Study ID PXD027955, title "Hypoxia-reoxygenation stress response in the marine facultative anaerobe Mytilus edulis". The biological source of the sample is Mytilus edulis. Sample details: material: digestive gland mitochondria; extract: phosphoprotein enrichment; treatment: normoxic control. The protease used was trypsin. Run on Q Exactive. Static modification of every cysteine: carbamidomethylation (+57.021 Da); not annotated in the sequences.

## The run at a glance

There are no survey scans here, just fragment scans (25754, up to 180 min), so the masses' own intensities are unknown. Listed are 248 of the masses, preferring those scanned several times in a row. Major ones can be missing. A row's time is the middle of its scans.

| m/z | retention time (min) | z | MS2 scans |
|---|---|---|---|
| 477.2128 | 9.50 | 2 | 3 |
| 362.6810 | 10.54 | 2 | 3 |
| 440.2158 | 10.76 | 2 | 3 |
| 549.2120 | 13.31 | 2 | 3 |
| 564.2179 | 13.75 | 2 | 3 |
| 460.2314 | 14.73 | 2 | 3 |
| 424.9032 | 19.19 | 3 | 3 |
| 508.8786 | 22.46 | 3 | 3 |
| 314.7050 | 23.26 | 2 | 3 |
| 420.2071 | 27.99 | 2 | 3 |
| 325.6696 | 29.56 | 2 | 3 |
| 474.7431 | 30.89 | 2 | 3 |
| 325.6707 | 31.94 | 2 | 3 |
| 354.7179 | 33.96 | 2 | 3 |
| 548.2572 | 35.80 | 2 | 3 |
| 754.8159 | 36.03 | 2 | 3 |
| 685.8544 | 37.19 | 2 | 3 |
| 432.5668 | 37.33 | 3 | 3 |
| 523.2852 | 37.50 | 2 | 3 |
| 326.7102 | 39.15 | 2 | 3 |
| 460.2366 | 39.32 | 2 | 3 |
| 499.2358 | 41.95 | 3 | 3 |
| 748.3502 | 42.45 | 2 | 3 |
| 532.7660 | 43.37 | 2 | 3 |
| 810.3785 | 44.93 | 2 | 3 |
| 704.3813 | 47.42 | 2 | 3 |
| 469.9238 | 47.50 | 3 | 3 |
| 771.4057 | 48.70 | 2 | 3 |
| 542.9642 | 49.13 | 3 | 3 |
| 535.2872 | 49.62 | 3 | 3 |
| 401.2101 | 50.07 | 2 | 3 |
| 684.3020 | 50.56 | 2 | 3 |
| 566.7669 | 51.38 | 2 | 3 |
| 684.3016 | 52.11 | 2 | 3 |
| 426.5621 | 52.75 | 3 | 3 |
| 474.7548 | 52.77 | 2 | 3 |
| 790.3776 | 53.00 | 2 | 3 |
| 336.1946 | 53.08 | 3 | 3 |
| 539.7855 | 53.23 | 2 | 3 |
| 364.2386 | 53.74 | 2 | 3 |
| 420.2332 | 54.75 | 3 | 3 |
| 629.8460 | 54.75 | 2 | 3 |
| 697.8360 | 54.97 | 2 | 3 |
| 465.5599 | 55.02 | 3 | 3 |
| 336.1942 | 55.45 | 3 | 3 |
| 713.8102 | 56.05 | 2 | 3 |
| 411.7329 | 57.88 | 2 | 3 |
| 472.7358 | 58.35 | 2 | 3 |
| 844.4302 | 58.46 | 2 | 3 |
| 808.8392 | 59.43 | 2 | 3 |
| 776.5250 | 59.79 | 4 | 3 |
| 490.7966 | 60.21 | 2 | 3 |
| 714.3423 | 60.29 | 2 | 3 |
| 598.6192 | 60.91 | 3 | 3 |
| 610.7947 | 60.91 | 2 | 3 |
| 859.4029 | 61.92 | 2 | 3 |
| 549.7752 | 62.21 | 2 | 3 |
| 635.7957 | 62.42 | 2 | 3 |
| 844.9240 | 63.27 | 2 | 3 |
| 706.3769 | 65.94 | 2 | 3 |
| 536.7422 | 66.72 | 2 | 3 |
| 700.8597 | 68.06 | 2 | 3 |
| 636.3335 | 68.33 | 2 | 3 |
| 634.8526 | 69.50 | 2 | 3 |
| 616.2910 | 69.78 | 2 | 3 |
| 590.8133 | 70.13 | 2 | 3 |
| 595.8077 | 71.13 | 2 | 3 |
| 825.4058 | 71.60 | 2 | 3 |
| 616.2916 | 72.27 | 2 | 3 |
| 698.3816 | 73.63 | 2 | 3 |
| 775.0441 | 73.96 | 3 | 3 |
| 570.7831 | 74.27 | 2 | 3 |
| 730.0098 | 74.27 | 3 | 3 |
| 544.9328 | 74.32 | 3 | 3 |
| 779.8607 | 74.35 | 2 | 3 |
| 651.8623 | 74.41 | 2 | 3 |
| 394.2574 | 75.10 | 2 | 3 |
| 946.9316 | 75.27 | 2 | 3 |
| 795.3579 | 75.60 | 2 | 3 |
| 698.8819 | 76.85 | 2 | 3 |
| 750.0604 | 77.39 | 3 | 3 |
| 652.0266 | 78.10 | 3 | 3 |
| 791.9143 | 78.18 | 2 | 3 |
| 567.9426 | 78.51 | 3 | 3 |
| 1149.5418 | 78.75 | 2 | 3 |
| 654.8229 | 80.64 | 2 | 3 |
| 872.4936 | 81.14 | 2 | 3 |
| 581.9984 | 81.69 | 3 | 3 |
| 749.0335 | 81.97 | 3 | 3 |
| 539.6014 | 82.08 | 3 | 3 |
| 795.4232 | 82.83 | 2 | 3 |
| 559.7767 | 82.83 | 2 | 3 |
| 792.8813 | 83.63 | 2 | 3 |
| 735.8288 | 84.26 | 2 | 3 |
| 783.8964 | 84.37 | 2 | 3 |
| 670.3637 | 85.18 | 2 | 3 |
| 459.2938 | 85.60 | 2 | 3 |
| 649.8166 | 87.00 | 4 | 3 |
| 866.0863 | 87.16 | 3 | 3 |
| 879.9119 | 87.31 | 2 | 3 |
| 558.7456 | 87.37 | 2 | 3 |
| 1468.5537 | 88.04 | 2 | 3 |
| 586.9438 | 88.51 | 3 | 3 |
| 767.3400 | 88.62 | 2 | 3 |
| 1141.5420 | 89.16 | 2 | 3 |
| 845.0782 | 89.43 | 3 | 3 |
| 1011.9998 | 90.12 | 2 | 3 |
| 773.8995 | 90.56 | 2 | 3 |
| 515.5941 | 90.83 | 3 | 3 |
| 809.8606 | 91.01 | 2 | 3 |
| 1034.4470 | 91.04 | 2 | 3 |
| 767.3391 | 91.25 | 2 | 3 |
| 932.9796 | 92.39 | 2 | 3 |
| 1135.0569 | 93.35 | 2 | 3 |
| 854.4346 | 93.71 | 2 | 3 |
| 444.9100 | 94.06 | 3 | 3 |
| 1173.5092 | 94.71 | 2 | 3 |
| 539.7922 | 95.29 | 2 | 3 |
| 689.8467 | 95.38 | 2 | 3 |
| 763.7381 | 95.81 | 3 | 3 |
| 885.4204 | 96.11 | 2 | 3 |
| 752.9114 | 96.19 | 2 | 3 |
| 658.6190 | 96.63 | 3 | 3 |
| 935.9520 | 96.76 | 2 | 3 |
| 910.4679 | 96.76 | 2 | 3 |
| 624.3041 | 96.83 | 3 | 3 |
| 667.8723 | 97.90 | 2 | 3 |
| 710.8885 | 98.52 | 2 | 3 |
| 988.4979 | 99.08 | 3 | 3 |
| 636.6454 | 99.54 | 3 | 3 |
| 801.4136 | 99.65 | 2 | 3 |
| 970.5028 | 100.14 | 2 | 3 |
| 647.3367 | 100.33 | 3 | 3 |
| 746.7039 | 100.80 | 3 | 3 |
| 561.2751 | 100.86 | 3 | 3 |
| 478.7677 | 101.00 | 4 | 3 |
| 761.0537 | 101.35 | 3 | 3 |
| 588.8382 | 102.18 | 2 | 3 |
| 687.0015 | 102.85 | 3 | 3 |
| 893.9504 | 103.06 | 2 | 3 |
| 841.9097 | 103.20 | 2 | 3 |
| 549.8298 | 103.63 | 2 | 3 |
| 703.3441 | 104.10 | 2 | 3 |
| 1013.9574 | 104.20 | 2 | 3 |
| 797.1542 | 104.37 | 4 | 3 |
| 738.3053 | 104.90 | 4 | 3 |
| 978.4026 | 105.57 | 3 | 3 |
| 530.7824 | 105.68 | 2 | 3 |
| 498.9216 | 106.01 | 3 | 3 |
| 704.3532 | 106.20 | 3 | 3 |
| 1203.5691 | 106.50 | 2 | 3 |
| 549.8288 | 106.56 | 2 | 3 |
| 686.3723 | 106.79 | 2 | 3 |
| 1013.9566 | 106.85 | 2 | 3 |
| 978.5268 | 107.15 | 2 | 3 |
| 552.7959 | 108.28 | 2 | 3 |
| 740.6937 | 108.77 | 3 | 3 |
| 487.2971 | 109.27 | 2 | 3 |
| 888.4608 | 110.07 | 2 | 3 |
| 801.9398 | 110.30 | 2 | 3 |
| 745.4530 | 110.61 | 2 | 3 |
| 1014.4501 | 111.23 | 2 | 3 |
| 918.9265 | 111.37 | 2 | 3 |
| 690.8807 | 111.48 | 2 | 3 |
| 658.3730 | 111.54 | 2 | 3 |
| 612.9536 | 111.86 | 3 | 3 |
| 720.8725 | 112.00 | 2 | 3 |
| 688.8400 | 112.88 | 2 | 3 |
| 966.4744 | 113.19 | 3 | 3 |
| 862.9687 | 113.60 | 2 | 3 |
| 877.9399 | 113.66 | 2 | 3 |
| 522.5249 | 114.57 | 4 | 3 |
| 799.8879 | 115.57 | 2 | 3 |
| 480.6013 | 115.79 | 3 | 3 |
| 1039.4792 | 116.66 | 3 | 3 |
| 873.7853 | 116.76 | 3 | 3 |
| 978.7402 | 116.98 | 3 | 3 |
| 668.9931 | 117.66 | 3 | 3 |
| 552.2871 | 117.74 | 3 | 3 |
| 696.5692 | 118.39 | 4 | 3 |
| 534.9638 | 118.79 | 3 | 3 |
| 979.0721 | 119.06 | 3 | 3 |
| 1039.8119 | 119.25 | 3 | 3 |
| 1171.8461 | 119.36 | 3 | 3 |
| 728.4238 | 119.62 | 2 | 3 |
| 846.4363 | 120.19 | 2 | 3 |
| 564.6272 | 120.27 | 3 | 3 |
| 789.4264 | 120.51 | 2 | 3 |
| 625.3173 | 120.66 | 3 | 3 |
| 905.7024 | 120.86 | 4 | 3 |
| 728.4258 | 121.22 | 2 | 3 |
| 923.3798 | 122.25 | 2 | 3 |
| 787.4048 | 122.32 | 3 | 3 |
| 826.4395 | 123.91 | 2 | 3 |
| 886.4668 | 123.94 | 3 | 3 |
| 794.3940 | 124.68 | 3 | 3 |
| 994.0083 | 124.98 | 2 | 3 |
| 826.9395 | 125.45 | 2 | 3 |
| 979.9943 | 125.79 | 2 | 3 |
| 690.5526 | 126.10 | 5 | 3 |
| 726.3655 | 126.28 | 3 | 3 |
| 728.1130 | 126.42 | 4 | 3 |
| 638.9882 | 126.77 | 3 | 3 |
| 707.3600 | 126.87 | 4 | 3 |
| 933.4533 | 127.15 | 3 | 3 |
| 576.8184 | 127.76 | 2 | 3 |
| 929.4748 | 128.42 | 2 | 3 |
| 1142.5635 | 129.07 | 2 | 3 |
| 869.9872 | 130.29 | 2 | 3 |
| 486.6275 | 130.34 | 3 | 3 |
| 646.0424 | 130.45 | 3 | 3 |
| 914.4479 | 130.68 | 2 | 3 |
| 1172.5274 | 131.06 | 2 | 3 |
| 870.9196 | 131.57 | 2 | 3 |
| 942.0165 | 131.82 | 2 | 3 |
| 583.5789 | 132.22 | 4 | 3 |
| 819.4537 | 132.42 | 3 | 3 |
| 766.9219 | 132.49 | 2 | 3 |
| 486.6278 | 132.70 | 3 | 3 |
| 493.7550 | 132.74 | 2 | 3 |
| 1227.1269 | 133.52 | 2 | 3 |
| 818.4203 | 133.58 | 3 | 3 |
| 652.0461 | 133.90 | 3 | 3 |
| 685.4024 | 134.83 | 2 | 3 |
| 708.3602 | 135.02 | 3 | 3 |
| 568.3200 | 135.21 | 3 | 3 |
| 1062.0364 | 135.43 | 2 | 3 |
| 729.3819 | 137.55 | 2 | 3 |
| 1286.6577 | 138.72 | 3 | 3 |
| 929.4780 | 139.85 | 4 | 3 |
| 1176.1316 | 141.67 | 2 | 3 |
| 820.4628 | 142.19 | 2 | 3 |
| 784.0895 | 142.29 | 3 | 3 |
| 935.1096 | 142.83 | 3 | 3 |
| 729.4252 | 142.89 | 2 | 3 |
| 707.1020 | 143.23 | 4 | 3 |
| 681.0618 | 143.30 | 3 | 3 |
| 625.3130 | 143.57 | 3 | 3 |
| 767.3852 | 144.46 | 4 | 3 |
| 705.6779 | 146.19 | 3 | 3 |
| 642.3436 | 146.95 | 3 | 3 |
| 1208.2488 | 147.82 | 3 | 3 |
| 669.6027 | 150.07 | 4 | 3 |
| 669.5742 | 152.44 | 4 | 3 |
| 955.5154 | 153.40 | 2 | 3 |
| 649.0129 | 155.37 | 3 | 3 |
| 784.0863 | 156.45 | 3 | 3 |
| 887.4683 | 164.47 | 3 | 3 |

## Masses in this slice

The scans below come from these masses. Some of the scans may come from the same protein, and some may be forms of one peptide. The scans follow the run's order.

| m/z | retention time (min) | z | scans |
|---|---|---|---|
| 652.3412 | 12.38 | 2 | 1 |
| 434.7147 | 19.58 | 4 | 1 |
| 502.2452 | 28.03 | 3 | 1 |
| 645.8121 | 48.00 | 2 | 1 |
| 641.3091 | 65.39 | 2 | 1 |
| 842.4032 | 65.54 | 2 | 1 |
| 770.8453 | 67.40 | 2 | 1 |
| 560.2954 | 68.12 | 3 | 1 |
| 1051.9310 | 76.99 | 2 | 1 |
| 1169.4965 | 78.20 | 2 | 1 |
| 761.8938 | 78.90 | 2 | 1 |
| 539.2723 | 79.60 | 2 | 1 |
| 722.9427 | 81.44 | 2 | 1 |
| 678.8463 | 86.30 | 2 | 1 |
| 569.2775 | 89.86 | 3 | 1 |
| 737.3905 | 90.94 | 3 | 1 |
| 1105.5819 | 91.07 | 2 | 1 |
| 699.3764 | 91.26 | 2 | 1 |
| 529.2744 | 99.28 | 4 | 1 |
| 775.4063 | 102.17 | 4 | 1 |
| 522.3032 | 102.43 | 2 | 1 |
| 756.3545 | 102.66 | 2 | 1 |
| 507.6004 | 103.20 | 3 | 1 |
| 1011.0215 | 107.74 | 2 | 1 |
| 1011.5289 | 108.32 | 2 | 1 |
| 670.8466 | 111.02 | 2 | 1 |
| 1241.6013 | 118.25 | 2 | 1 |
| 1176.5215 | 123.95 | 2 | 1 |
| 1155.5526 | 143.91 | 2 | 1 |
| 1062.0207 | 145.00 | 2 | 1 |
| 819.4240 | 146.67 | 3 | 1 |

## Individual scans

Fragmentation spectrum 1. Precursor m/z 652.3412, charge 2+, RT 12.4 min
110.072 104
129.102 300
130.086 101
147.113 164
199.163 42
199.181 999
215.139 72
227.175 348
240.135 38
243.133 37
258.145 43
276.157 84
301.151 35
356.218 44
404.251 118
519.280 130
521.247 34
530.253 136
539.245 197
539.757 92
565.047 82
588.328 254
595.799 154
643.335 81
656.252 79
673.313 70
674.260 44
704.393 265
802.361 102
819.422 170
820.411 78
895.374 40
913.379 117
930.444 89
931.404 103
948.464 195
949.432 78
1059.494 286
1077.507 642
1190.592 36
Interpreted peaks:
- y(1), 147.11
- y(2), 276.16
- y(3), 404.25
- y(4), 519.28
- y(6), 704.39
- y(7), 819.42
- y(8), 948.46
- y(9), 1077.51
- y(10), 1190.59
- y(10) 2+, 595.80
- b(2), 227.18
- b(3), 356.22
- y(1)-H2O, 129.10
- y(1)-NH3, 130.09
- y(2)-H2O, 258.15
- y(9)-H2O, 1059.49
- y(9)-H2O 2+, 530.25
- a(2), 199.18
- p-H2O 2+, 643.34
- internal IE-CO, 215.14
- internal IE, 243.13
- internal N(deam)GK, 301.15
Peptide matches:
1) LIEEN(deam)GKDKEK - 0.99
Protein: Uncharacterized protein (MEDL_39, A0A8S3PP26)

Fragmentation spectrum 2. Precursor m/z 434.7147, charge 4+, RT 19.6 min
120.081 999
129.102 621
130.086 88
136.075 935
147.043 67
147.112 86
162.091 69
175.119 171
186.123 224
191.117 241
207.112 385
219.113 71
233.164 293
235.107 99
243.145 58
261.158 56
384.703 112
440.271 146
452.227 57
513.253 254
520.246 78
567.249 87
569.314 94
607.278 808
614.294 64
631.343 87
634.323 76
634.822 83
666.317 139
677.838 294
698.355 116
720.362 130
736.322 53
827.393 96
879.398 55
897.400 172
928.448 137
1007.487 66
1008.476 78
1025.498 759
Interpreted peaks:
- y(1), 147.11
- y(3), 440.27
- y(4), 569.31
- y(5), 698.36
- y(6), 827.39
- y(7), 928.45
- y(8), 1025.50
- y(8) 2+, 513.25
- y(11) 2+, 634.32
- y(12) 2+, 677.84
- y(12) 3+, 452.23
- b(2), 235.11
- y(1)-H2O, 129.10
- y(1)-NH3, 130.09
- y(8)-H2O, 1007.49
- y(8)-NH3, 1008.48
- a(2), 207.11
- internal GK, 186.12
- internal AF-CO, 191.12
- internal AF, 219.11
- internal GGK, 243.15
- immonium F, 120.08
- immonium Y, 136.08
- y(11) 2+ isotope, 634.82
Peptide matches:
1) YAFSGGKPTEEEHRK - 0.99
Protein: Tryptophan--tRNA ligase, cytoplasmic (MEDL_639, A0A8S3PQD7)

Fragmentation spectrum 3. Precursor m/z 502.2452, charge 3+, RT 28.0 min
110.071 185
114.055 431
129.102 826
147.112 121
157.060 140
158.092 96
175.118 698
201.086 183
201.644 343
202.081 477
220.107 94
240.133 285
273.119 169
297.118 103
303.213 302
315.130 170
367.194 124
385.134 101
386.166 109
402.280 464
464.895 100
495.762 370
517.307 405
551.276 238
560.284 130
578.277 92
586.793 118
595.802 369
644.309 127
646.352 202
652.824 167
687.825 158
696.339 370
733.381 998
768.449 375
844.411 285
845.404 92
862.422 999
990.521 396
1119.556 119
Interpreted peaks:
- y(1), 175.12
- y(2), 303.21
- y(3), 402.28
- y(3) 2+, 201.64
- y(4), 517.31
- y(5), 646.35
- y(6), 733.38
- y(6) 2+, 367.19
- y(7), 862.42
- y(8), 990.52
- y(8) 2+, 495.76
- y(9), 1119.56
- y(9) 2+, 560.28
- y(10) 2+, 595.80
- y(11) 2+, 652.82
- y(12) 2+, 696.34
- b(1), 114.06
- b(2), 201.09
- b(3), 315.13
- b(4), 386.17
- y(1)-NH3, 158.09
- y(7)-H2O, 844.41
- y(7)-NH3, 845.40
- y(9)-H2O 2+, 551.28
- y(10)-H2O 2+, 586.79
- y(11)-NH3 2+, 644.31
- y(12)-NH3 2+, 687.83
- b(3)-H2O, 297.12
- internal SN, 202.08
- internal SNA, 273.12
Peptide matches:
1) (ac)-ASNAEKESEDVKR - 0.99
Protein: Tryptophan--tRNA ligase, cytoplasmic (MEDL_639, A0A8S3PQD7)

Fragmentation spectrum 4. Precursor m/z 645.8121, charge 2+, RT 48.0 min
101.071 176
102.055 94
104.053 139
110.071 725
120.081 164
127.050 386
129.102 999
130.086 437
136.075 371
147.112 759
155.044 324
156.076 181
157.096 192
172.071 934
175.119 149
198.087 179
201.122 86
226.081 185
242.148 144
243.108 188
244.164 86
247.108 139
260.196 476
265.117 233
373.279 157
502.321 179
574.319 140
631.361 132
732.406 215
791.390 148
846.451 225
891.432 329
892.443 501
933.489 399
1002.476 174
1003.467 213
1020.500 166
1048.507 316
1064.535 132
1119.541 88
Interpreted peaks:
- y(1), 147.11
- y(2), 260.20
- y(3), 373.28
- y(4), 502.32
- y(5), 631.36
- y(6), 732.41
- y(7), 846.45
- y(8), 933.49
- y(9), 1048.51
- y(10), 1119.54
- b(2), 172.07
- b(3), 243.11
- y(1)-H2O, 129.10
- y(1)-NH3, 130.09
- b(2)-NH3, 155.04
- b(3)-NH3, 226.08
- immonium E, 102.06
Peptide matches:
1) GNADSNTEEILK - 0.99
Protein: Uncharacterized protein (MEDL_53266, A0A8S3UFM7)

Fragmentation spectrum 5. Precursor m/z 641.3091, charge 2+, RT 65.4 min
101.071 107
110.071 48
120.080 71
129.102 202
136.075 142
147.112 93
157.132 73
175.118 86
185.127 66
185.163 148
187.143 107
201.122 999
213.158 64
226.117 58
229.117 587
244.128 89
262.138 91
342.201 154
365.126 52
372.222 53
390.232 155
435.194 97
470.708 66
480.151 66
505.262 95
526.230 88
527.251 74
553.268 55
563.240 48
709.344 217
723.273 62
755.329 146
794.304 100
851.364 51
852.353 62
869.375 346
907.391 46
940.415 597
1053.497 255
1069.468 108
Interpreted peaks:
- y(1), 147.11
- y(2), 262.14
- y(3), 390.23
- y(4), 505.26
- y(6), 709.34
- y(7), 869.38
- y(7) 2+, 435.19
- y(8), 940.42
- y(8) 2+, 470.71
- y(9), 1053.50
- y(9) 2+, 527.25
- b(2), 229.12
- b(3), 342.20
- y(1)-H2O, 129.10
- y(2)-H2O, 244.13
- y(3)-H2O, 372.22
- y(7)-H2O, 851.36
- y(7)-NH3, 852.35
- a(2), 201.12
- internal IA-CO, 157.13
- internal IA, 185.13
- internal CGF, 365.13
- internal CGFD, 480.15
- immonium F, 120.08
Peptide matches:
1) DIIACGFDKDK - 0.99
Protein: Tryptophan--tRNA ligase, cytoplasmic (MEDL_639, A0A8S3PQD7)

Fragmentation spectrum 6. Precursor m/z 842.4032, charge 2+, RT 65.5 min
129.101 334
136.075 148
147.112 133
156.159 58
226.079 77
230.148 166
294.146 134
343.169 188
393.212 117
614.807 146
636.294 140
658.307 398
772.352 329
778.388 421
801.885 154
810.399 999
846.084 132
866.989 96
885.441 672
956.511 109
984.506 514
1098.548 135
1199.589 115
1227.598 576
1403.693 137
Interpreted peaks:
- y(1), 147.11
- y(2), 294.15
- b(3), 343.17
- b(6), 658.31
- b(7), 772.35
- b(8), 885.44
- b(9), 984.51
- b(10), 1098.55
- b(11), 1227.60
- y(1)-H2O, 129.10
- y(2)-CH4SO, 230.15
- y(3)-CH4SO, 393.21
- y(5)-CH4SO, 636.29
- a(9), 956.51
- a(11), 1199.59
- p-CH4SO 2+, 810.40
- immonium Y, 136.08
Peptide matches:
1) RADVTDNLVNEYM(ox)K - 0.99
Protein: Tryptophan--tRNA ligase, cytoplasmic (MEDL_639, A0A8S3PQD7)

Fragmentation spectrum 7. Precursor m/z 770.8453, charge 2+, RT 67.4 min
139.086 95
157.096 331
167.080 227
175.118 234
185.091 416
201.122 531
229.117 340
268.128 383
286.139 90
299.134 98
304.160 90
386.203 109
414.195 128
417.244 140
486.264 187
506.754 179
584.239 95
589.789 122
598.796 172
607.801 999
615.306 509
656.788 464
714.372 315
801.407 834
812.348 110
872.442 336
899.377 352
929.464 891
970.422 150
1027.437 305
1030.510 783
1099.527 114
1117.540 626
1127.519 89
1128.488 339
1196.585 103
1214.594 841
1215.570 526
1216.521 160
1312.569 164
Interpreted peaks: nothing assigned
Peptide matches: unknown

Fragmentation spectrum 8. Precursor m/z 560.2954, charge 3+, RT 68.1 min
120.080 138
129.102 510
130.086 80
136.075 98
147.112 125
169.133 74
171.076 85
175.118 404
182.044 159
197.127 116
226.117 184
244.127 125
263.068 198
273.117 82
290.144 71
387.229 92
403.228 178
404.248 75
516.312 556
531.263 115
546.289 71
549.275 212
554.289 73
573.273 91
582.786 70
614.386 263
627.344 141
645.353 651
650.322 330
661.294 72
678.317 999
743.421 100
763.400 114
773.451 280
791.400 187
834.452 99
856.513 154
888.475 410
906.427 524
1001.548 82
Interpreted peaks:
- y(1), 175.12
- y(2), 290.14
- y(3), 403.23
- y(4), 516.31
- y(5), 645.35
- y(6), 773.45
- y(6) 2+, 387.23
- y(7), 888.48
- b(5), 549.28
- b(6), 678.32
- b(7), 791.40
- b(8), 906.43
- y(2)-NH3, 273.12
- y(5)-H2O, 627.34
- b(5)-H2O, 531.26
- b(6)-NH3, 661.29
- a(6), 650.32
- p-H2O 3+, 554.29
- internal DK, 244.13
- immonium F, 120.08
Peptide matches:
1) RFGSTEIDKELIDR - 0.99
Protein: Tryptophan--tRNA ligase, cytoplasmic (MEDL_639, A0A8S3PQD7)

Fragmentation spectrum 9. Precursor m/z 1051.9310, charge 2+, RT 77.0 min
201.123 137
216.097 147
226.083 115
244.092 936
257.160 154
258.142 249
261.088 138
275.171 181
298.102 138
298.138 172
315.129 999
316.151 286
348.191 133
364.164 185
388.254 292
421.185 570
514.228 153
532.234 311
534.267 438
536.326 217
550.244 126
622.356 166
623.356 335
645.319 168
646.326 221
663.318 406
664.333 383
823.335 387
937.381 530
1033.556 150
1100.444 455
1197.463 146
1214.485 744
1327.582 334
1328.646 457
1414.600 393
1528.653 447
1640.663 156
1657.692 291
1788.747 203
Interpreted peaks:
- y(3), 364.16
- y(4), 421.19
- y(5), 534.27
- y(6), 663.32
- y(7), 823.34
- y(8), 937.38
- y(9), 1100.44
- y(10), 1214.49
- y(11), 1327.58
- y(12), 1414.60
- y(13), 1528.65
- y(14), 1657.69
- y(15), 1788.75
- b(2), 244.09
- b(3), 315.13
- y(10)-NH3, 1197.46
- y(14)-NH3, 1640.66
- b(2)-H2O, 226.08
- b(3)-NH3, 298.10
- a(2), 216.10
- internal SL, 201.12
- internal ME, 261.09
Peptide matches:
1) NEAMENSLNYNCELGGCK - 0.99
Protein: Uncharacterized protein (MEDL_39, A0A8S3PP26)

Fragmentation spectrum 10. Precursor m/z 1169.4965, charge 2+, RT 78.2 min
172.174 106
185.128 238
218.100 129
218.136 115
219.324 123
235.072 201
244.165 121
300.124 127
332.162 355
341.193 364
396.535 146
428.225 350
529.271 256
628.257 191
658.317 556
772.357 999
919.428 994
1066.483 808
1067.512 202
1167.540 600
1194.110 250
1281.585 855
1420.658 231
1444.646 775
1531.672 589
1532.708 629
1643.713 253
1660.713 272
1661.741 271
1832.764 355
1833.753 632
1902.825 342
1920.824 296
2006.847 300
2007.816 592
Interpreted peaks:
- y(3), 341.19
- y(4), 428.23
- y(5), 529.27
- y(6), 658.32
- y(7), 772.36
- y(8), 919.43
- y(9), 1066.48
- y(10), 1167.54
- y(11), 1281.59
- y(12), 1444.65
- y(13), 1531.67
- y(14), 1660.71
- y(16), 1832.76
- y(18), 2006.85
- b(2), 185.13
- b(3), 332.16
- y(14)-NH3, 1643.71
- y(16) isotope, 1833.75
Peptide matches:
1) AIM(ox)SSGDESYNTFFNETSHGK - 0.99
Protein: TUBA (MEDL_33613, A0A8S3SH29)

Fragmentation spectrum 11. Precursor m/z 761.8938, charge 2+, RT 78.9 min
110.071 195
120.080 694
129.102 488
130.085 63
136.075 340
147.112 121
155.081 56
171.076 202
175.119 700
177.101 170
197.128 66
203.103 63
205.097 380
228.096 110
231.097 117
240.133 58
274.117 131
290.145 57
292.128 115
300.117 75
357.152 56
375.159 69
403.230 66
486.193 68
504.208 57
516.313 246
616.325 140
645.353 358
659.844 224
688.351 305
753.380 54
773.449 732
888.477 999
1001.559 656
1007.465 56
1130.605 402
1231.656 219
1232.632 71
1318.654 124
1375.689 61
Against scan 8, this peptide measures about 156.09 Da lighter. The peaks in common include scan 8's y(1), y(2), y(3), y(4), y(5), y(6) and y(7).
Interpreted peaks:
- y(1), 175.12
- y(2), 290.15
- y(3), 403.23
- y(4), 516.31
- y(5), 645.35
- y(6), 773.45
- y(7), 888.48
- y(8), 1001.56
- y(9), 1130.61
- y(10), 1231.66
- y(10) 2+, 616.33
- y(11) 2+, 659.84
- y(12), 1375.69
- y(12) 2+, 688.35
- b(2), 205.10
- b(3), 292.13
- b(9), 1007.47
- b(3)-H2O, 274.12
- b(4)-H2O, 375.16
- b(5)-H2O, 504.21
- a(2), 177.10
- p-NH3 2+, 753.38
- internal TE-CO, 203.10
- internal TE, 231.10
- immonium F, 120.08
Peptide matches:
1) FGSTEIDKELIDR - 0.99
Protein: Tryptophan--tRNA ligase, cytoplasmic (MEDL_639, A0A8S3PQD7)

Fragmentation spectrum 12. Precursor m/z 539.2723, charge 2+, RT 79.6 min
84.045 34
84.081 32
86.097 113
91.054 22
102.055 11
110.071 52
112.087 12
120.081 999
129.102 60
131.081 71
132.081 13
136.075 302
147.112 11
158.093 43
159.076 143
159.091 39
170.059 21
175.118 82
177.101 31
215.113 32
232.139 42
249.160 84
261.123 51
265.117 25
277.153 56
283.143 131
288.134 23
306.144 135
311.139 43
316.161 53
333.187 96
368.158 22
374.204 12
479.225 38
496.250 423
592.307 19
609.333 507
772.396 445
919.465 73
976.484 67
Interpreted peaks:
- y(1), 175.12
- y(2), 232.14
- y(3), 333.19
- y(4), 496.25
- y(5), 609.33
- y(6), 772.40
- y(7), 919.47
- y(8), 976.48
- b(2), 159.08
- b(3), 306.14
- y(1)-NH3, 158.09
- y(2)-NH3, 215.11
- y(3)-NH3, 316.16
- y(4)-NH3, 479.23
- y(5)-NH3, 592.31
- b(3)-H2O, 288.13
- a(2), 131.08
- internal YL-CO, 249.16
- internal YT, 265.12
- internal YL, 277.15
- internal FY-CO, 283.14
- internal FY, 311.14
- internal GFY, 368.16
- immonium L/I, 86.10
- immonium R-NH3, 112.09
- immonium F, 120.08
- immonium Y, 136.08
Peptide matches:
1) TGFYLYTGR - 0.99
Protein: Tryptophan--tRNA ligase, cytoplasmic (MEDL_639, A0A8S3PQD7)

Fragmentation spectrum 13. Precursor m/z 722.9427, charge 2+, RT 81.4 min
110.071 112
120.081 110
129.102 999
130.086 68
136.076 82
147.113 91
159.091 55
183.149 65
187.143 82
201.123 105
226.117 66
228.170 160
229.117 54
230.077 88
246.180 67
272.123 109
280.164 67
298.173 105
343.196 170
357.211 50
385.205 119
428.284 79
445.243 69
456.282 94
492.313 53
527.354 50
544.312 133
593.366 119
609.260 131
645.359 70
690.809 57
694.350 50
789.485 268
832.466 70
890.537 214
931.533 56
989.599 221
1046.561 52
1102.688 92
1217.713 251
Interpreted peaks:
- y(1), 147.11
- y(2), 246.18
- y(4), 492.31
- y(5), 593.37
- y(7), 789.49
- y(8), 890.54
- y(9), 989.60
- y(10), 1102.69
- y(11), 1217.71
- b(2), 228.17
- b(3), 343.20
- b(4), 456.28
- y(1)-H2O, 129.10
- y(1)-NH3, 130.09
- a(4), 428.28
- internal VTP-H2O, 280.16
- internal VTP, 298.17
- internal KDI, 357.21
- internal PVTF, 445.24
- internal PVTFV, 544.31
- immonium F, 120.08
Peptide matches:
1) VKDIVTPVTFVVK - 0.99
Protein: Uncharacterized protein (MEDL_39, A0A8S3PP26)

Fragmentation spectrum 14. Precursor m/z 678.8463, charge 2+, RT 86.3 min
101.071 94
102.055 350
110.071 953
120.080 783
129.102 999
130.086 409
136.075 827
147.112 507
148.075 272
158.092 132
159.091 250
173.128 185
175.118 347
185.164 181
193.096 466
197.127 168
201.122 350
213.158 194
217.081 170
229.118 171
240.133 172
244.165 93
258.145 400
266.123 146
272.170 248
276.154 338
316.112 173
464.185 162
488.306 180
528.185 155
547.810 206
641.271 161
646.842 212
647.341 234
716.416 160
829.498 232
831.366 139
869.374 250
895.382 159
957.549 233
Interpreted peaks:
- y(1), 147.11
- y(2), 276.15
- y(4), 488.31
- y(6), 716.42
- y(7), 829.50
- y(8), 957.55
- y(9) 2+, 547.81
- b(4), 528.19
- b(5), 641.27
- b(7), 869.37
- y(1)-H2O, 129.10
- y(1)-NH3, 130.09
- y(2)-H2O, 258.15
- b(4)-CH4SO, 464.19
- p-CH4SO 2+, 646.84
- immonium Q, 101.07
- immonium E, 102.06
- immonium H, 110.07
- p-CH4SO 2+ isotope, 647.34
Peptide matches:
1) DM(ox)HQILDLVEK - 0.99
Protein: Tryptophan--tRNA ligase, cytoplasmic (MEDL_639, A0A8S3PQD7)

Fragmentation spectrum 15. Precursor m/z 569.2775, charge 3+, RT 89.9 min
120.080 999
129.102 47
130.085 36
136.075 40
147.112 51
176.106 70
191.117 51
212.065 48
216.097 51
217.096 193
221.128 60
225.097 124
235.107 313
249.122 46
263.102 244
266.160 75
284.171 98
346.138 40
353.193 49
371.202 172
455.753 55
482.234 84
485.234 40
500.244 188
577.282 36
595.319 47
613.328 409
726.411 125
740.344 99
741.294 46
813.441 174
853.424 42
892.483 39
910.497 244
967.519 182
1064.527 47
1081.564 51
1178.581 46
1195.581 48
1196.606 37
Interpreted peaks:
- y(1), 147.11
- y(2), 284.17
- y(3), 371.20
- y(4), 500.24
- y(5), 613.33
- y(6), 726.41
- y(7), 813.44
- y(8), 910.50
- y(8) 2+, 455.75
- y(9), 967.52
- y(10), 1081.56
- b(2), 263.10
- y(1)-H2O, 129.10
- y(1)-NH3, 130.09
- y(2)-H2O, 266.16
- y(3)-H2O, 353.19
- y(4)-H2O, 482.23
- y(5)-H2O, 595.32
- y(8)-H2O, 892.48
- y(10)-NH3, 1064.53
- y(11)-NH3, 1178.58
- a(2), 235.11
- internal TN, 216.10
- internal FT-CO, 221.13
- internal SH, 225.10
- internal FT, 249.12
- immonium F, 120.08
Peptide matches:
1) FDFTNNGPSILESHK - 0.99
Protein: Uncharacterized protein (MEDL_39, A0A8S3PP26)
Further peaks fit a co-eluting peptide: DNGM(ox)HAVIIYDDLSK [z=3] - y(5) 577.28, y(6) 740.34, b(7) 741.29, y(7) 853.42

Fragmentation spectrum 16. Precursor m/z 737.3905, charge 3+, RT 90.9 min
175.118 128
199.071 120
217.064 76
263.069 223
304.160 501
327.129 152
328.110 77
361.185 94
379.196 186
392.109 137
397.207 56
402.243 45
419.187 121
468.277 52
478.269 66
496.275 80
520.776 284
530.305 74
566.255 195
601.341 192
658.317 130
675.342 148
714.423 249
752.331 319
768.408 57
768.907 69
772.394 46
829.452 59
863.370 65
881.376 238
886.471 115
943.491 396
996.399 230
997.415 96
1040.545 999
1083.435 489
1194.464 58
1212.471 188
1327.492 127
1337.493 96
Interpreted peaks:
- y(1), 175.12
- y(3), 402.24
- y(4), 530.31
- y(5), 601.34
- y(6), 714.42
- y(7), 829.45
- y(8), 886.47
- y(9), 943.49
- y(10), 1040.55
- y(10) 2+, 520.78
- y(15) 2+, 768.41
- b(6), 675.34
- b(7), 772.39
- b(6)-NH3, 658.32
- internal PGGD, 327.13
- internal PPTT, 397.21
- internal PPTTV, 496.28
- y(15) 2+ isotope, 768.91
Peptide matches:
1) VGINYQPPTTVPGGDLAQVQR - 0.99
Protein: TUBA (MEDL_33613, A0A8S3SH29)

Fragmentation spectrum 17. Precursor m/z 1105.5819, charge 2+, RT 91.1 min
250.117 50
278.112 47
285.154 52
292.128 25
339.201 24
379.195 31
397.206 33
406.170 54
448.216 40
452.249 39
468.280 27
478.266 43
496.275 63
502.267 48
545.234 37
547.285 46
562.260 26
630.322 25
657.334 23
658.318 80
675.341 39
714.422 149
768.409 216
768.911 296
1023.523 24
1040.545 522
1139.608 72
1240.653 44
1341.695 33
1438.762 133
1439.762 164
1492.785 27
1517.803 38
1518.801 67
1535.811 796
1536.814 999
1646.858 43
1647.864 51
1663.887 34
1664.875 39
The same neutral mass as scan 16, in a different charge state and at about the same time. The peaks in common include scan 16's b(6), y(6), y(10) and y(15) 2+.
Interpreted peaks:
- y(6), 714.42
- y(10), 1040.55
- y(11), 1139.61
- y(12), 1240.65
- y(13), 1341.70
- y(14), 1438.76
- y(15), 1535.81
- y(15) 2+, 768.41
- y(16), 1663.89
- b(5), 547.29
- b(6), 675.34
- y(10)-NH3, 1023.52
- y(15)-H2O, 1517.80
- y(15)-NH3, 1518.80
- y(16)-NH3, 1646.86
- b(6)-H2O, 657.33
- b(6)-NH3, 658.32
- internal NY-CO, 250.12
- internal NY, 278.11
- internal GIN, 285.15
- internal YQ, 292.13
- internal PPTT, 397.21
- internal NYQ, 406.17
- internal GINY, 448.22
- internal PPTTV, 496.28
- y(15) 2+ isotope, 768.91
- y(14) isotope, 1439.76
- y(15) isotope, 1536.81
- y(16)-NH3 isotope, 1647.86
Peptide matches:
1) VGINYQPPTTVPGGDLAQVQR - 0.90
Protein: TUBA (MEDL_33613, A0A8S3SH29)

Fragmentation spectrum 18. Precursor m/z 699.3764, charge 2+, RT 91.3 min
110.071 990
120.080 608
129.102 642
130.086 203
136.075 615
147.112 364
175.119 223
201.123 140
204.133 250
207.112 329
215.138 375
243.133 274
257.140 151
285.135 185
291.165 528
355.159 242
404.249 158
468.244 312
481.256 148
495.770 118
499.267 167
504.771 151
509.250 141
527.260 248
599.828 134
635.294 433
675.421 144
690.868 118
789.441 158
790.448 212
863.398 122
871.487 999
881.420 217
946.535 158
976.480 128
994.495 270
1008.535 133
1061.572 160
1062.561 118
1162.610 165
Interpreted peaks:
- y(1), 147.11
- y(2), 204.13
- y(3), 291.17
- y(4), 404.25
- y(8), 871.49
- y(9), 1008.54
- y(9) 2+, 504.77
- b(2), 243.13
- b(4), 527.26
- b(7), 881.42
- b(8), 994.50
- y(1)-H2O, 129.10
- y(1)-NH3, 130.09
- y(9)-H2O 2+, 495.77
- b(4)-H2O, 509.25
- b(7)-H2O, 863.40
- b(8)-H2O, 976.48
- a(2), 215.14
- a(4), 499.27
- internal IS, 201.12
- internal FH-CO, 257.14
- internal FH, 285.14
- internal PEQ, 355.16
- internal PEQL, 468.24
- immonium H, 110.07
- immonium F, 120.08
Peptide matches:
1) ELFHPEQLISGK - 0.99
Protein: TUBA (MEDL_33613, A0A8S3SH29)

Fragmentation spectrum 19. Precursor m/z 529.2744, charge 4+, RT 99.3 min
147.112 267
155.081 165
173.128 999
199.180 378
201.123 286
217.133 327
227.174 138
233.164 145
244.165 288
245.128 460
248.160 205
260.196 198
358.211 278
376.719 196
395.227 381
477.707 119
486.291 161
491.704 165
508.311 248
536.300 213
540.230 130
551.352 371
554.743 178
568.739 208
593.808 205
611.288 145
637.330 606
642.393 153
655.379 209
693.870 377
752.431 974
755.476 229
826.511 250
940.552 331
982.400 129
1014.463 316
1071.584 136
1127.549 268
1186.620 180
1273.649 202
Interpreted peaks:
- y(1), 147.11
- y(2), 248.16
- y(3), 395.23
- y(4), 508.31
- y(5), 655.38
- y(6), 752.43
- y(6) 2+, 376.72
- b(2), 155.08
- b(11) 2+, 568.74
- internal IPF, 358.21
Peptide matches:
1) GPSSESM(ox)HLGHLIPFIFTK - 0.90
Protein: Tryptophan--tRNA ligase, cytoplasmic (MEDL_639, A0A8S3PQD7)

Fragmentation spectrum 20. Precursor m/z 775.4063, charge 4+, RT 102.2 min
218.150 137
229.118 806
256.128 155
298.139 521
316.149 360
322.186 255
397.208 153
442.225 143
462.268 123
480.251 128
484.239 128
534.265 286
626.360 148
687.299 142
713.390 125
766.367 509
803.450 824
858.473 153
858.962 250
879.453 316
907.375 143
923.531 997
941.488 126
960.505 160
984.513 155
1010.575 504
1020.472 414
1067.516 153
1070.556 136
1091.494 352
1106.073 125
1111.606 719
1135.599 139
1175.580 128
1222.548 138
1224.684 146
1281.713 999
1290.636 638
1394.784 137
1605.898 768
Interpreted peaks:
- y(2), 218.15
- y(6), 626.36
- y(7), 713.39
- y(9), 923.53
- y(9) 2+, 462.27
- y(10), 1010.58
- y(11), 1111.61
- y(12), 1224.68
- y(13), 1281.71
- y(14), 1394.78
- y(16), 1605.90
- y(16) 2+, 803.45
- b(2), 229.12
- b(3), 316.15
- y(17)-H2O 2+, 858.96
- b(3)-H2O, 298.14
Peptide matches:
1) VESLSVSSIATASMQ(deam)PNIGLTSPLSHSALAK at M+1 - 0.45
2) VESLSVSSIATASMQPNIGLTSPLSHSALAK at M+2 - 0.40
Protein: Uncharacterized protein (MEDL_39, A0A8S3PP26)

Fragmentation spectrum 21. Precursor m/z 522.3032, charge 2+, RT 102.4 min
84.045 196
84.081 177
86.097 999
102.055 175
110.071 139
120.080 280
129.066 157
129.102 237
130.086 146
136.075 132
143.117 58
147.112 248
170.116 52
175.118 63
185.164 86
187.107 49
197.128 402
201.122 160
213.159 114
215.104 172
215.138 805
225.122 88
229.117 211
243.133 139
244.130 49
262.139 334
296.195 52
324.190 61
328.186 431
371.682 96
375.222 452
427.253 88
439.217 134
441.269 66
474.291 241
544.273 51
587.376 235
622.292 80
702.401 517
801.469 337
Interpreted peaks:
- y(1), 147.11
- y(2), 262.14
- y(3), 375.22
- y(4), 474.29
- y(5), 587.38
- y(6), 702.40
- y(7), 801.47
- b(2), 243.13
- y(1)-H2O, 129.10
- y(1)-NH3, 130.09
- y(2)-H2O, 244.13
- b(2)-H2O, 225.12
- b(3)-H2O, 324.19
- b(4)-H2O, 439.22
- a(1), 102.06
- a(2), 215.14
- internal IV-CO, 185.16
- internal VD-CO, 187.11
- internal DL-CO, 201.12
- internal IV, 213.16
- internal VD, 215.10
- internal DL, 229.12
- internal IVD, 328.19
- internal VDLV, 427.25
- internal IVDL, 441.27
- immonium E-H2O, 84.05
- immonium K-NH3, 84.08
- immonium L/I, 86.10
Peptide matches:
1) EIVDLVLDK - 0.99
Protein: TUBA (MEDL_33613, A0A8S3SH29)

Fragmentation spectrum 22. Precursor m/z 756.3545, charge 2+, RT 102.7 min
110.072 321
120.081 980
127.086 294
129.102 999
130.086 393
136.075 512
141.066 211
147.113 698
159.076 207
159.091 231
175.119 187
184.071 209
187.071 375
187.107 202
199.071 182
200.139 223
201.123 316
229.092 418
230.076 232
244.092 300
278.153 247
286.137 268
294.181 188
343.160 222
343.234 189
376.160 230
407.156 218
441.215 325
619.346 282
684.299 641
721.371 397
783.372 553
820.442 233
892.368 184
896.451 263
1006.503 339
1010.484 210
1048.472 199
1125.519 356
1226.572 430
Interpreted peaks:
- y(1), 147.11
- y(2), 278.15
- y(3), 441.22
- y(5), 684.30
- y(6), 783.37
- y(7), 896.45
- y(8), 1010.48
- y(9), 1125.52
- y(10), 1226.57
- b(2), 187.07
- b(3), 286.14
- y(1)-H2O, 129.10
- y(1)-NH3, 130.09
- a(2), 159.08
- internal VT, 201.12
- internal DN, 230.08
- internal NE, 244.09
- internal DNL, 343.16
- internal NEY, 407.16
- immonium Y, 136.08
Peptide matches:
1) ADVTDNLVNEYMK - 0.99
Protein: Tryptophan--tRNA ligase, cytoplasmic (MEDL_639, A0A8S3PQD7)

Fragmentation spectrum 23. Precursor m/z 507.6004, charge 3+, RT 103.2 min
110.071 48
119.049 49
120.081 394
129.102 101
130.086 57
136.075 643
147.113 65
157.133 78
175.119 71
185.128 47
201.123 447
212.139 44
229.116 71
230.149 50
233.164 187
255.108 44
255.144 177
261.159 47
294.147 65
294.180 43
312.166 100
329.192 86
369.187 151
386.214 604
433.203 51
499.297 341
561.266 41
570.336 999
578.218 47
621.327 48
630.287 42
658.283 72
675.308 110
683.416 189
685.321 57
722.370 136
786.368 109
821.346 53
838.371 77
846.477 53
Interpreted peaks:
- y(1), 175.12
- y(3), 329.19
- y(4), 386.21
- y(5), 499.30
- y(6), 570.34
- y(7), 683.42
- y(8), 846.48
- b(2), 261.16
- b(4), 433.20
- b(6), 561.27
- b(7), 675.31
- b(8), 838.37
- y(2)-NH3, 255.14
- y(3)-NH3, 312.17
- y(4)-NH3, 369.19
- b(7)-NH3, 658.28
- b(8)-NH3, 821.35
- a(2), 233.16
- internal IA-CO, 157.13
- internal IA, 185.13
- immonium F, 120.08
- immonium Y, 136.08
Peptide matches:
1) FLGDGANYIALGGPR - 0.99
Protein: Uncharacterized protein (MEDL_39, A0A8S3PP26)

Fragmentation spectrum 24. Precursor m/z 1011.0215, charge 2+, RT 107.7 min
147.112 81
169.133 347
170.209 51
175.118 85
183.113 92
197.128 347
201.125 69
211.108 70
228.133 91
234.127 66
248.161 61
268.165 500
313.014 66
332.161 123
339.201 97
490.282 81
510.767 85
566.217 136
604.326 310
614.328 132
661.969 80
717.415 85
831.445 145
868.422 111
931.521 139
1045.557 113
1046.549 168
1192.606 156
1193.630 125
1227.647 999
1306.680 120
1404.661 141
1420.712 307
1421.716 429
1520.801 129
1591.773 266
Interpreted peaks:
- y(1), 147.11
- y(2), 248.16
- y(4), 490.28
- y(5), 604.33
- y(6), 717.42
- y(7), 831.45
- y(9), 1045.56
- y(10), 1192.61
- y(11), 1306.68
- y(12), 1420.71
- b(3), 332.16
- internal APV, 268.17
- internal APVA, 339.20
- y(12) isotope, 1421.72
Peptide matches:
1) YAPVAVNNFDVNINLETK - 0.99
Protein: Uncharacterized protein (MEDL_39, A0A8S3PP26)

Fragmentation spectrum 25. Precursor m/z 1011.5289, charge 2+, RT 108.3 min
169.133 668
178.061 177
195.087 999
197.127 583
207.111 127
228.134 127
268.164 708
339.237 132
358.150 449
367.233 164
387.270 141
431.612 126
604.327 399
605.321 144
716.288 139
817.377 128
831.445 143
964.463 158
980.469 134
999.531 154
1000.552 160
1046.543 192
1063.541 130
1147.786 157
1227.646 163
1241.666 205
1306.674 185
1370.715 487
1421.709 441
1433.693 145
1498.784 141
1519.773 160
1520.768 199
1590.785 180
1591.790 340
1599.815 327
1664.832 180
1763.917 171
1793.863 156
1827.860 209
Interpreted peaks:
- y(5), 604.33
- y(7), 831.45
- y(11), 1306.67
- y(13), 1519.77
- y(14), 1590.79
- a(2), 207.11
- y(13) isotope, 1520.77
- y(14) isotope, 1591.79
Peptide matches:
1) YAPVAVNNFDVNINLETK at M+1 - 0.70
2) YAPVAVN(deam)NFDVNINLETK - 0.05
3) none of these - 0.25
Protein: Uncharacterized protein (MEDL_39, A0A8S3PP26), if the peptide is right

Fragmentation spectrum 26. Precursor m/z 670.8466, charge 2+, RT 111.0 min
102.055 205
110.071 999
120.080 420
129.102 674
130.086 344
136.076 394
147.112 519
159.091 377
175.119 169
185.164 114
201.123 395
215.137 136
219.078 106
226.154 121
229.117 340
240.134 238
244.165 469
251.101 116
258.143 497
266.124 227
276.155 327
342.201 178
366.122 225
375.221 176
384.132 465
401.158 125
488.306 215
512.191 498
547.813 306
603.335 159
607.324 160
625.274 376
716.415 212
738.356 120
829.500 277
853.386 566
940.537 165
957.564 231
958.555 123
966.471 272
Relative to scan 14, the neutral mass is about 16.00 Da lighter. Shared peaks include scan 14's y(1), y(2), y(4), y(6), y(7), y(8) and y(9) 2+. Moved by the same mass: that scan's b(4) to 512.19, b(5) to 625.27, b(7) to 853.39.
Interpreted peaks:
- y(1), 147.11
- y(2), 276.16
- y(3), 375.22
- y(4), 488.31
- y(5), 603.34
- y(6), 716.42
- y(7), 829.50
- y(8), 957.56
- y(9) 2+, 547.81
- b(3), 384.13
- b(4), 512.19
- b(5), 625.27
- b(6), 738.36
- b(7), 853.39
- b(8), 966.47
- y(1)-H2O, 129.10
- y(1)-NH3, 130.09
- y(2)-H2O, 258.14
- y(8)-NH3, 940.54
- b(3)-H2O, 366.12
- a(2), 219.08
- internal LD-CO, 201.12
- internal LD, 229.12
- internal HQ, 266.12
- internal ILD, 342.20
- immonium E, 102.06
- immonium H, 110.07
Peptide matches:
1) DMHQILDLVEK - 0.99
Protein: Tryptophan--tRNA ligase, cytoplasmic (MEDL_639, A0A8S3PQD7)

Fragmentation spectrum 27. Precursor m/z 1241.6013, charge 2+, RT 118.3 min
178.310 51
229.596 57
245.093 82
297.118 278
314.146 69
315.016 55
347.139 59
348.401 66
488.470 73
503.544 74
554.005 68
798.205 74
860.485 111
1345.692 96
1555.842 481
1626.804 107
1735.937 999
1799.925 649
Interpreted peaks: nothing assigned
Peptide matches: none found

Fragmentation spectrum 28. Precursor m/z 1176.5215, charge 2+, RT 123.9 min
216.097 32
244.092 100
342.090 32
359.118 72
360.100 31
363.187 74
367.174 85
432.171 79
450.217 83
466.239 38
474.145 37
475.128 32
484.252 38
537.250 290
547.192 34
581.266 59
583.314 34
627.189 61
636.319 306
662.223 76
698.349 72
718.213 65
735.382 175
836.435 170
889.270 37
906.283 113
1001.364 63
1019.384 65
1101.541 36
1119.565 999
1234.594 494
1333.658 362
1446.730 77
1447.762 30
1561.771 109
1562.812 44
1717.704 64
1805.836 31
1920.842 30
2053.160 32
Interpreted peaks:
- y(3), 363.19
- y(4), 450.22
- y(5), 537.25
- y(6), 636.32
- y(7), 735.38
- y(8), 836.44
- y(10), 1119.57
- y(11), 1234.59
- y(12), 1333.66
- y(13), 1446.73
- y(14), 1561.77
- y(16), 1805.84
- y(17), 1920.84
- b(4), 432.17
- b(5), 547.19
- b(6), 662.22
- b(8), 906.28
- b(9), 1019.38
- y(10)-H2O, 1101.54
- b(8)-NH3, 889.27
- b(9)-H2O, 1001.36
- internal TN, 216.10
- internal NE, 244.09
- internal EDD-H2O, 342.09
- internal NED, 359.12
- internal EDD, 360.10
- internal NEDD, 474.15
- internal DDED, 475.13
- internal PWTV, 484.25
Peptide matches:
1) STNEDDEDIVDPWTVVSSSEK - 0.99
Protein: Tryptophan--tRNA ligase, cytoplasmic (MEDL_639, A0A8S3PQD7)

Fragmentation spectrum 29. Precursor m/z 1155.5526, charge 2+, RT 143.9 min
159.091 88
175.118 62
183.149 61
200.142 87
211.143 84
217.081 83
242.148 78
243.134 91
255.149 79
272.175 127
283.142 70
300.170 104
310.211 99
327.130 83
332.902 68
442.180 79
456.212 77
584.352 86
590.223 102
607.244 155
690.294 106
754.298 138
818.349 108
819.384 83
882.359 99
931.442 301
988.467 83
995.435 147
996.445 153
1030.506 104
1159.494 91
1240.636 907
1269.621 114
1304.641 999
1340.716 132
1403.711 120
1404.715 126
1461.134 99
Interpreted peaks:
- y(6), 754.30
- y(7), 882.36
- y(8), 995.44
- y(11), 1304.64
- y(12), 1403.71
- b(2), 300.17
- y(5)-NH3, 590.22
- y(6)-CH4SO, 690.29
- y(7)-CH4SO, 818.35
- y(8)-CH4SO, 931.44
- y(9)-CH4SO, 1030.51
- y(11)-CH4SO, 1240.64
- a(2), 272.18
- internal VPL, 310.21
- immonium W, 159.09
- y(8) isotope, 996.45
- y(12) isotope, 1404.72
Peptide matches:
1) WLQDTFDVPLVIQM(ox)TDDEK at M+1 - 0.90
Protein: Tryptophan--tRNA ligase, cytoplasmic (MEDL_639, A0A8S3PQD7)

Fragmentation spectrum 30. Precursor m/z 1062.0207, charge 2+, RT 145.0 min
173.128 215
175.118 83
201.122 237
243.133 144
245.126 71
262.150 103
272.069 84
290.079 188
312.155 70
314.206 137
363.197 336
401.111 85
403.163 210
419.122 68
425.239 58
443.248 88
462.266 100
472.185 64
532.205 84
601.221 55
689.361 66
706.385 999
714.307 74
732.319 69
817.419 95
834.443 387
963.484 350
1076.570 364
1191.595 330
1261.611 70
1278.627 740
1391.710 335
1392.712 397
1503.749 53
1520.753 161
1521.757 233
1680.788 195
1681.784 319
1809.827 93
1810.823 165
Interpreted peaks:
- y(1), 175.12
- y(2), 262.15
- y(3), 363.20
- y(4), 462.27
- y(6), 706.39
- y(7), 834.44
- y(8), 963.48
- y(9), 1076.57
- y(10), 1191.60
- y(11), 1278.63
- y(12), 1391.71
- y(13), 1520.75
- y(14), 1680.79
- y(15), 1809.83
- b(2), 201.12
- b(3), 314.21
- b(4), 443.25
- b(6), 732.32
- y(2)-NH3, 245.13
- y(6)-NH3, 689.36
- y(7)-NH3, 817.42
- y(11)-NH3, 1261.61
- b(4)-H2O, 425.24
- b(6)-H2O, 714.31
- a(2), 173.13
- internal LE, 243.13
- internal EC-H2O, 272.07
- internal EC, 290.08
- internal ECE-H2O, 401.11
- internal LEC, 403.16
- internal ECE, 419.12
- internal LECE, 532.21
- y(12) isotope, 1392.71
- y(13) isotope, 1521.76
- y(14) isotope, 1681.78
- y(15) isotope, 1810.82
Peptide matches:
1) SILECELSDLEQPFVTSR - 0.99
Protein: Uncharacterized protein (MEDL_39, A0A8S3PP26)

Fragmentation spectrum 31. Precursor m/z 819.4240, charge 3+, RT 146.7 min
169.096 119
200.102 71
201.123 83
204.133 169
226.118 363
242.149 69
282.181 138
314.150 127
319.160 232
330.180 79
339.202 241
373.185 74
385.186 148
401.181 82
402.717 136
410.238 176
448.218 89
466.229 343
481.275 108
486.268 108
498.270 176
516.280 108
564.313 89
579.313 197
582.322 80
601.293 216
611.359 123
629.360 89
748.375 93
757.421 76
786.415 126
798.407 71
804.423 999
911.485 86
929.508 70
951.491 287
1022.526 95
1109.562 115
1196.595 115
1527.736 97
Interpreted peaks:
- y(2), 204.13
- y(3), 319.16
- y(4), 466.23
- y(5), 579.31
- y(7), 804.42
- y(7) 2+, 402.72
- y(8), 951.49
- y(9), 1022.53
- y(10), 1109.56
- y(11), 1196.60
- y(14), 1527.74
- b(2), 201.12
- b(5), 516.28
- b(6), 629.36
- b(7), 757.42
- b(9), 929.51
- y(4)-H2O, 448.22
- b(3)-H2O, 330.18
- b(5)-H2O, 498.27
- b(6)-H2O, 611.36
- internal PA, 169.10
- internal QA, 200.10
- internal PQ, 226.12
- internal IQ, 242.15
- internal PAI, 282.18
- internal PQI, 339.20
- internal FPQ, 373.19
- internal PAIQ, 410.24
- internal PAIQA, 481.28
- internal FPQI, 486.27
- internal PAIQAT, 582.32
- internal PQIFN(deam), 601.29
Peptide matches:
1) ISFPAIQATPSFSSAFPQIFN(deam)GK - 0.99
Protein: Tryptophan--tRNA ligase, cytoplasmic (MEDL_639, A0A8S3PQD7)

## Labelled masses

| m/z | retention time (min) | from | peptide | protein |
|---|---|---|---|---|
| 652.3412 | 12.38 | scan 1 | LIEEN(deam)GKDKEK | Uncharacterized protein (A0A8S3PP26) |
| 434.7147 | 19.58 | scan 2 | YAFSGGKPTEEEHRK | Tryptophan--tRNA ligase, cytoplasmic (A0A8S3PQD7) |
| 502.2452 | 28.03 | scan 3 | (ac)-ASNAEKESEDVKR | Tryptophan--tRNA ligase, cytoplasmic (A0A8S3PQD7) |
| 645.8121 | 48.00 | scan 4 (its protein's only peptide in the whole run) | GNADSNTEEILK | Uncharacterized protein (A0A8S3UFM7) (rests on one peptide) |
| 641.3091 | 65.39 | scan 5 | DIIACGFDKDK | Tryptophan--tRNA ligase, cytoplasmic (A0A8S3PQD7) |
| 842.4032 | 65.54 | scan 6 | RADVTDNLVNEYM(ox)K | Tryptophan--tRNA ligase, cytoplasmic (A0A8S3PQD7) |
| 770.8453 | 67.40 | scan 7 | unlabelled | - |
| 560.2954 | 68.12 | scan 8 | RFGSTEIDKELIDR | Tryptophan--tRNA ligase, cytoplasmic (A0A8S3PQD7) |
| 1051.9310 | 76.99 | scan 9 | NEAMENSLNYNCELGGCK | Uncharacterized protein (A0A8S3PP26) |
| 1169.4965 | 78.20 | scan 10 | AIM(ox)SSGDESYNTFFNETSHGK | TUBA (A0A8S3SH29) |
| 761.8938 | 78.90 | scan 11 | FGSTEIDKELIDR | Tryptophan--tRNA ligase, cytoplasmic (A0A8S3PQD7) |
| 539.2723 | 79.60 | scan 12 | TGFYLYTGR | Tryptophan--tRNA ligase, cytoplasmic (A0A8S3PQD7) |
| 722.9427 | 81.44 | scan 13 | VKDIVTPVTFVVK | Uncharacterized protein (A0A8S3PP26) |
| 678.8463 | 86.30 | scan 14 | DM(ox)HQILDLVEK | Tryptophan--tRNA ligase, cytoplasmic (A0A8S3PQD7) |
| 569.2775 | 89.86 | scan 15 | FDFTNNGPSILESHK | Uncharacterized protein (A0A8S3PP26) |
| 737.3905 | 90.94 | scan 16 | VGINYQPPTTVPGGDLAQVQR | TUBA (A0A8S3SH29) |
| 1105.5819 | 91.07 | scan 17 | VGINYQPPTTVPGGDLAQVQR | TUBA (A0A8S3SH29) |
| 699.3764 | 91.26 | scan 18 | ELFHPEQLISGK | TUBA (A0A8S3SH29) |
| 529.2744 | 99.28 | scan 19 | GPSSESM(ox)HLGHLIPFIFTK | Tryptophan--tRNA ligase, cytoplasmic (A0A8S3PQD7) |
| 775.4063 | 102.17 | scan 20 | VESLSVSSIATASMQ(deam)PNIGLTSPLSHSALAK at M+1 (uncertain) | Uncharacterized protein (A0A8S3PP26) |
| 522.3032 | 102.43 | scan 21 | EIVDLVLDK | TUBA (A0A8S3SH29) |
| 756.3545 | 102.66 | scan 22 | ADVTDNLVNEYMK | Tryptophan--tRNA ligase, cytoplasmic (A0A8S3PQD7) |
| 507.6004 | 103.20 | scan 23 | FLGDGANYIALGGPR | Uncharacterized protein (A0A8S3PP26) |
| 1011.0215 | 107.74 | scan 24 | YAPVAVNNFDVNINLETK | Uncharacterized protein (A0A8S3PP26) |
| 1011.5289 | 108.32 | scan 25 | YAPVAVNNFDVNINLETK at M+1 (uncertain) | Uncharacterized protein (A0A8S3PP26), if the peptide is right |
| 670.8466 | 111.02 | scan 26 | DMHQILDLVEK | Tryptophan--tRNA ligase, cytoplasmic (A0A8S3PQD7) |
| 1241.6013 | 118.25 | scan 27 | unlabelled | - |
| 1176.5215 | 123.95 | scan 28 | STNEDDEDIVDPWTVVSSSEK | Tryptophan--tRNA ligase, cytoplasmic (A0A8S3PQD7) |
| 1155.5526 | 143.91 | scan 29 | WLQDTFDVPLVIQM(ox)TDDEK at M+1 | Tryptophan--tRNA ligase, cytoplasmic (A0A8S3PQD7) |
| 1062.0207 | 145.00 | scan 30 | SILECELSDLEQPFVTSR | Uncharacterized protein (A0A8S3PP26) |
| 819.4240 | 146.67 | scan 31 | ISFPAIQATPSFSSAFPQIFN(deam)GK | Tryptophan--tRNA ligase, cytoplasmic (A0A8S3PQD7) |

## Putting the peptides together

- Scans 1, 9, 13, 15, 20, 23, 24 and 30: 8 peptides of Uncharacterized protein (MEDL_39, A0A8S3PP26). These scans cover residues 78-92, 399-411, 542-559, 571-588, 636-650, 716-733, 771-801 and 853-863 of its 898 residues. Scan 25 may belong here too.
- Scans 2, 3, 5, 6, 8, 11, 12, 14, 19, 22, 26, 28, 29 and 31: 13 peptides of Tryptophan--tRNA ligase, cytoplasmic (MEDL_639, A0A8S3PQD7). These scans cover residues 2-35, 45-58, 81-91, 93-139, 160-170, 217-239, 314-328 and 388-401 of its 409 residues.
- Scans 10, 16, 17, 18 and 21: 4 peptides of TUBA (MEDL_33613, A0A8S3SH29). These scans cover residues 1043-1063, 1088-1099, 1116-1124 and 1356-1376 of its 1455 residues.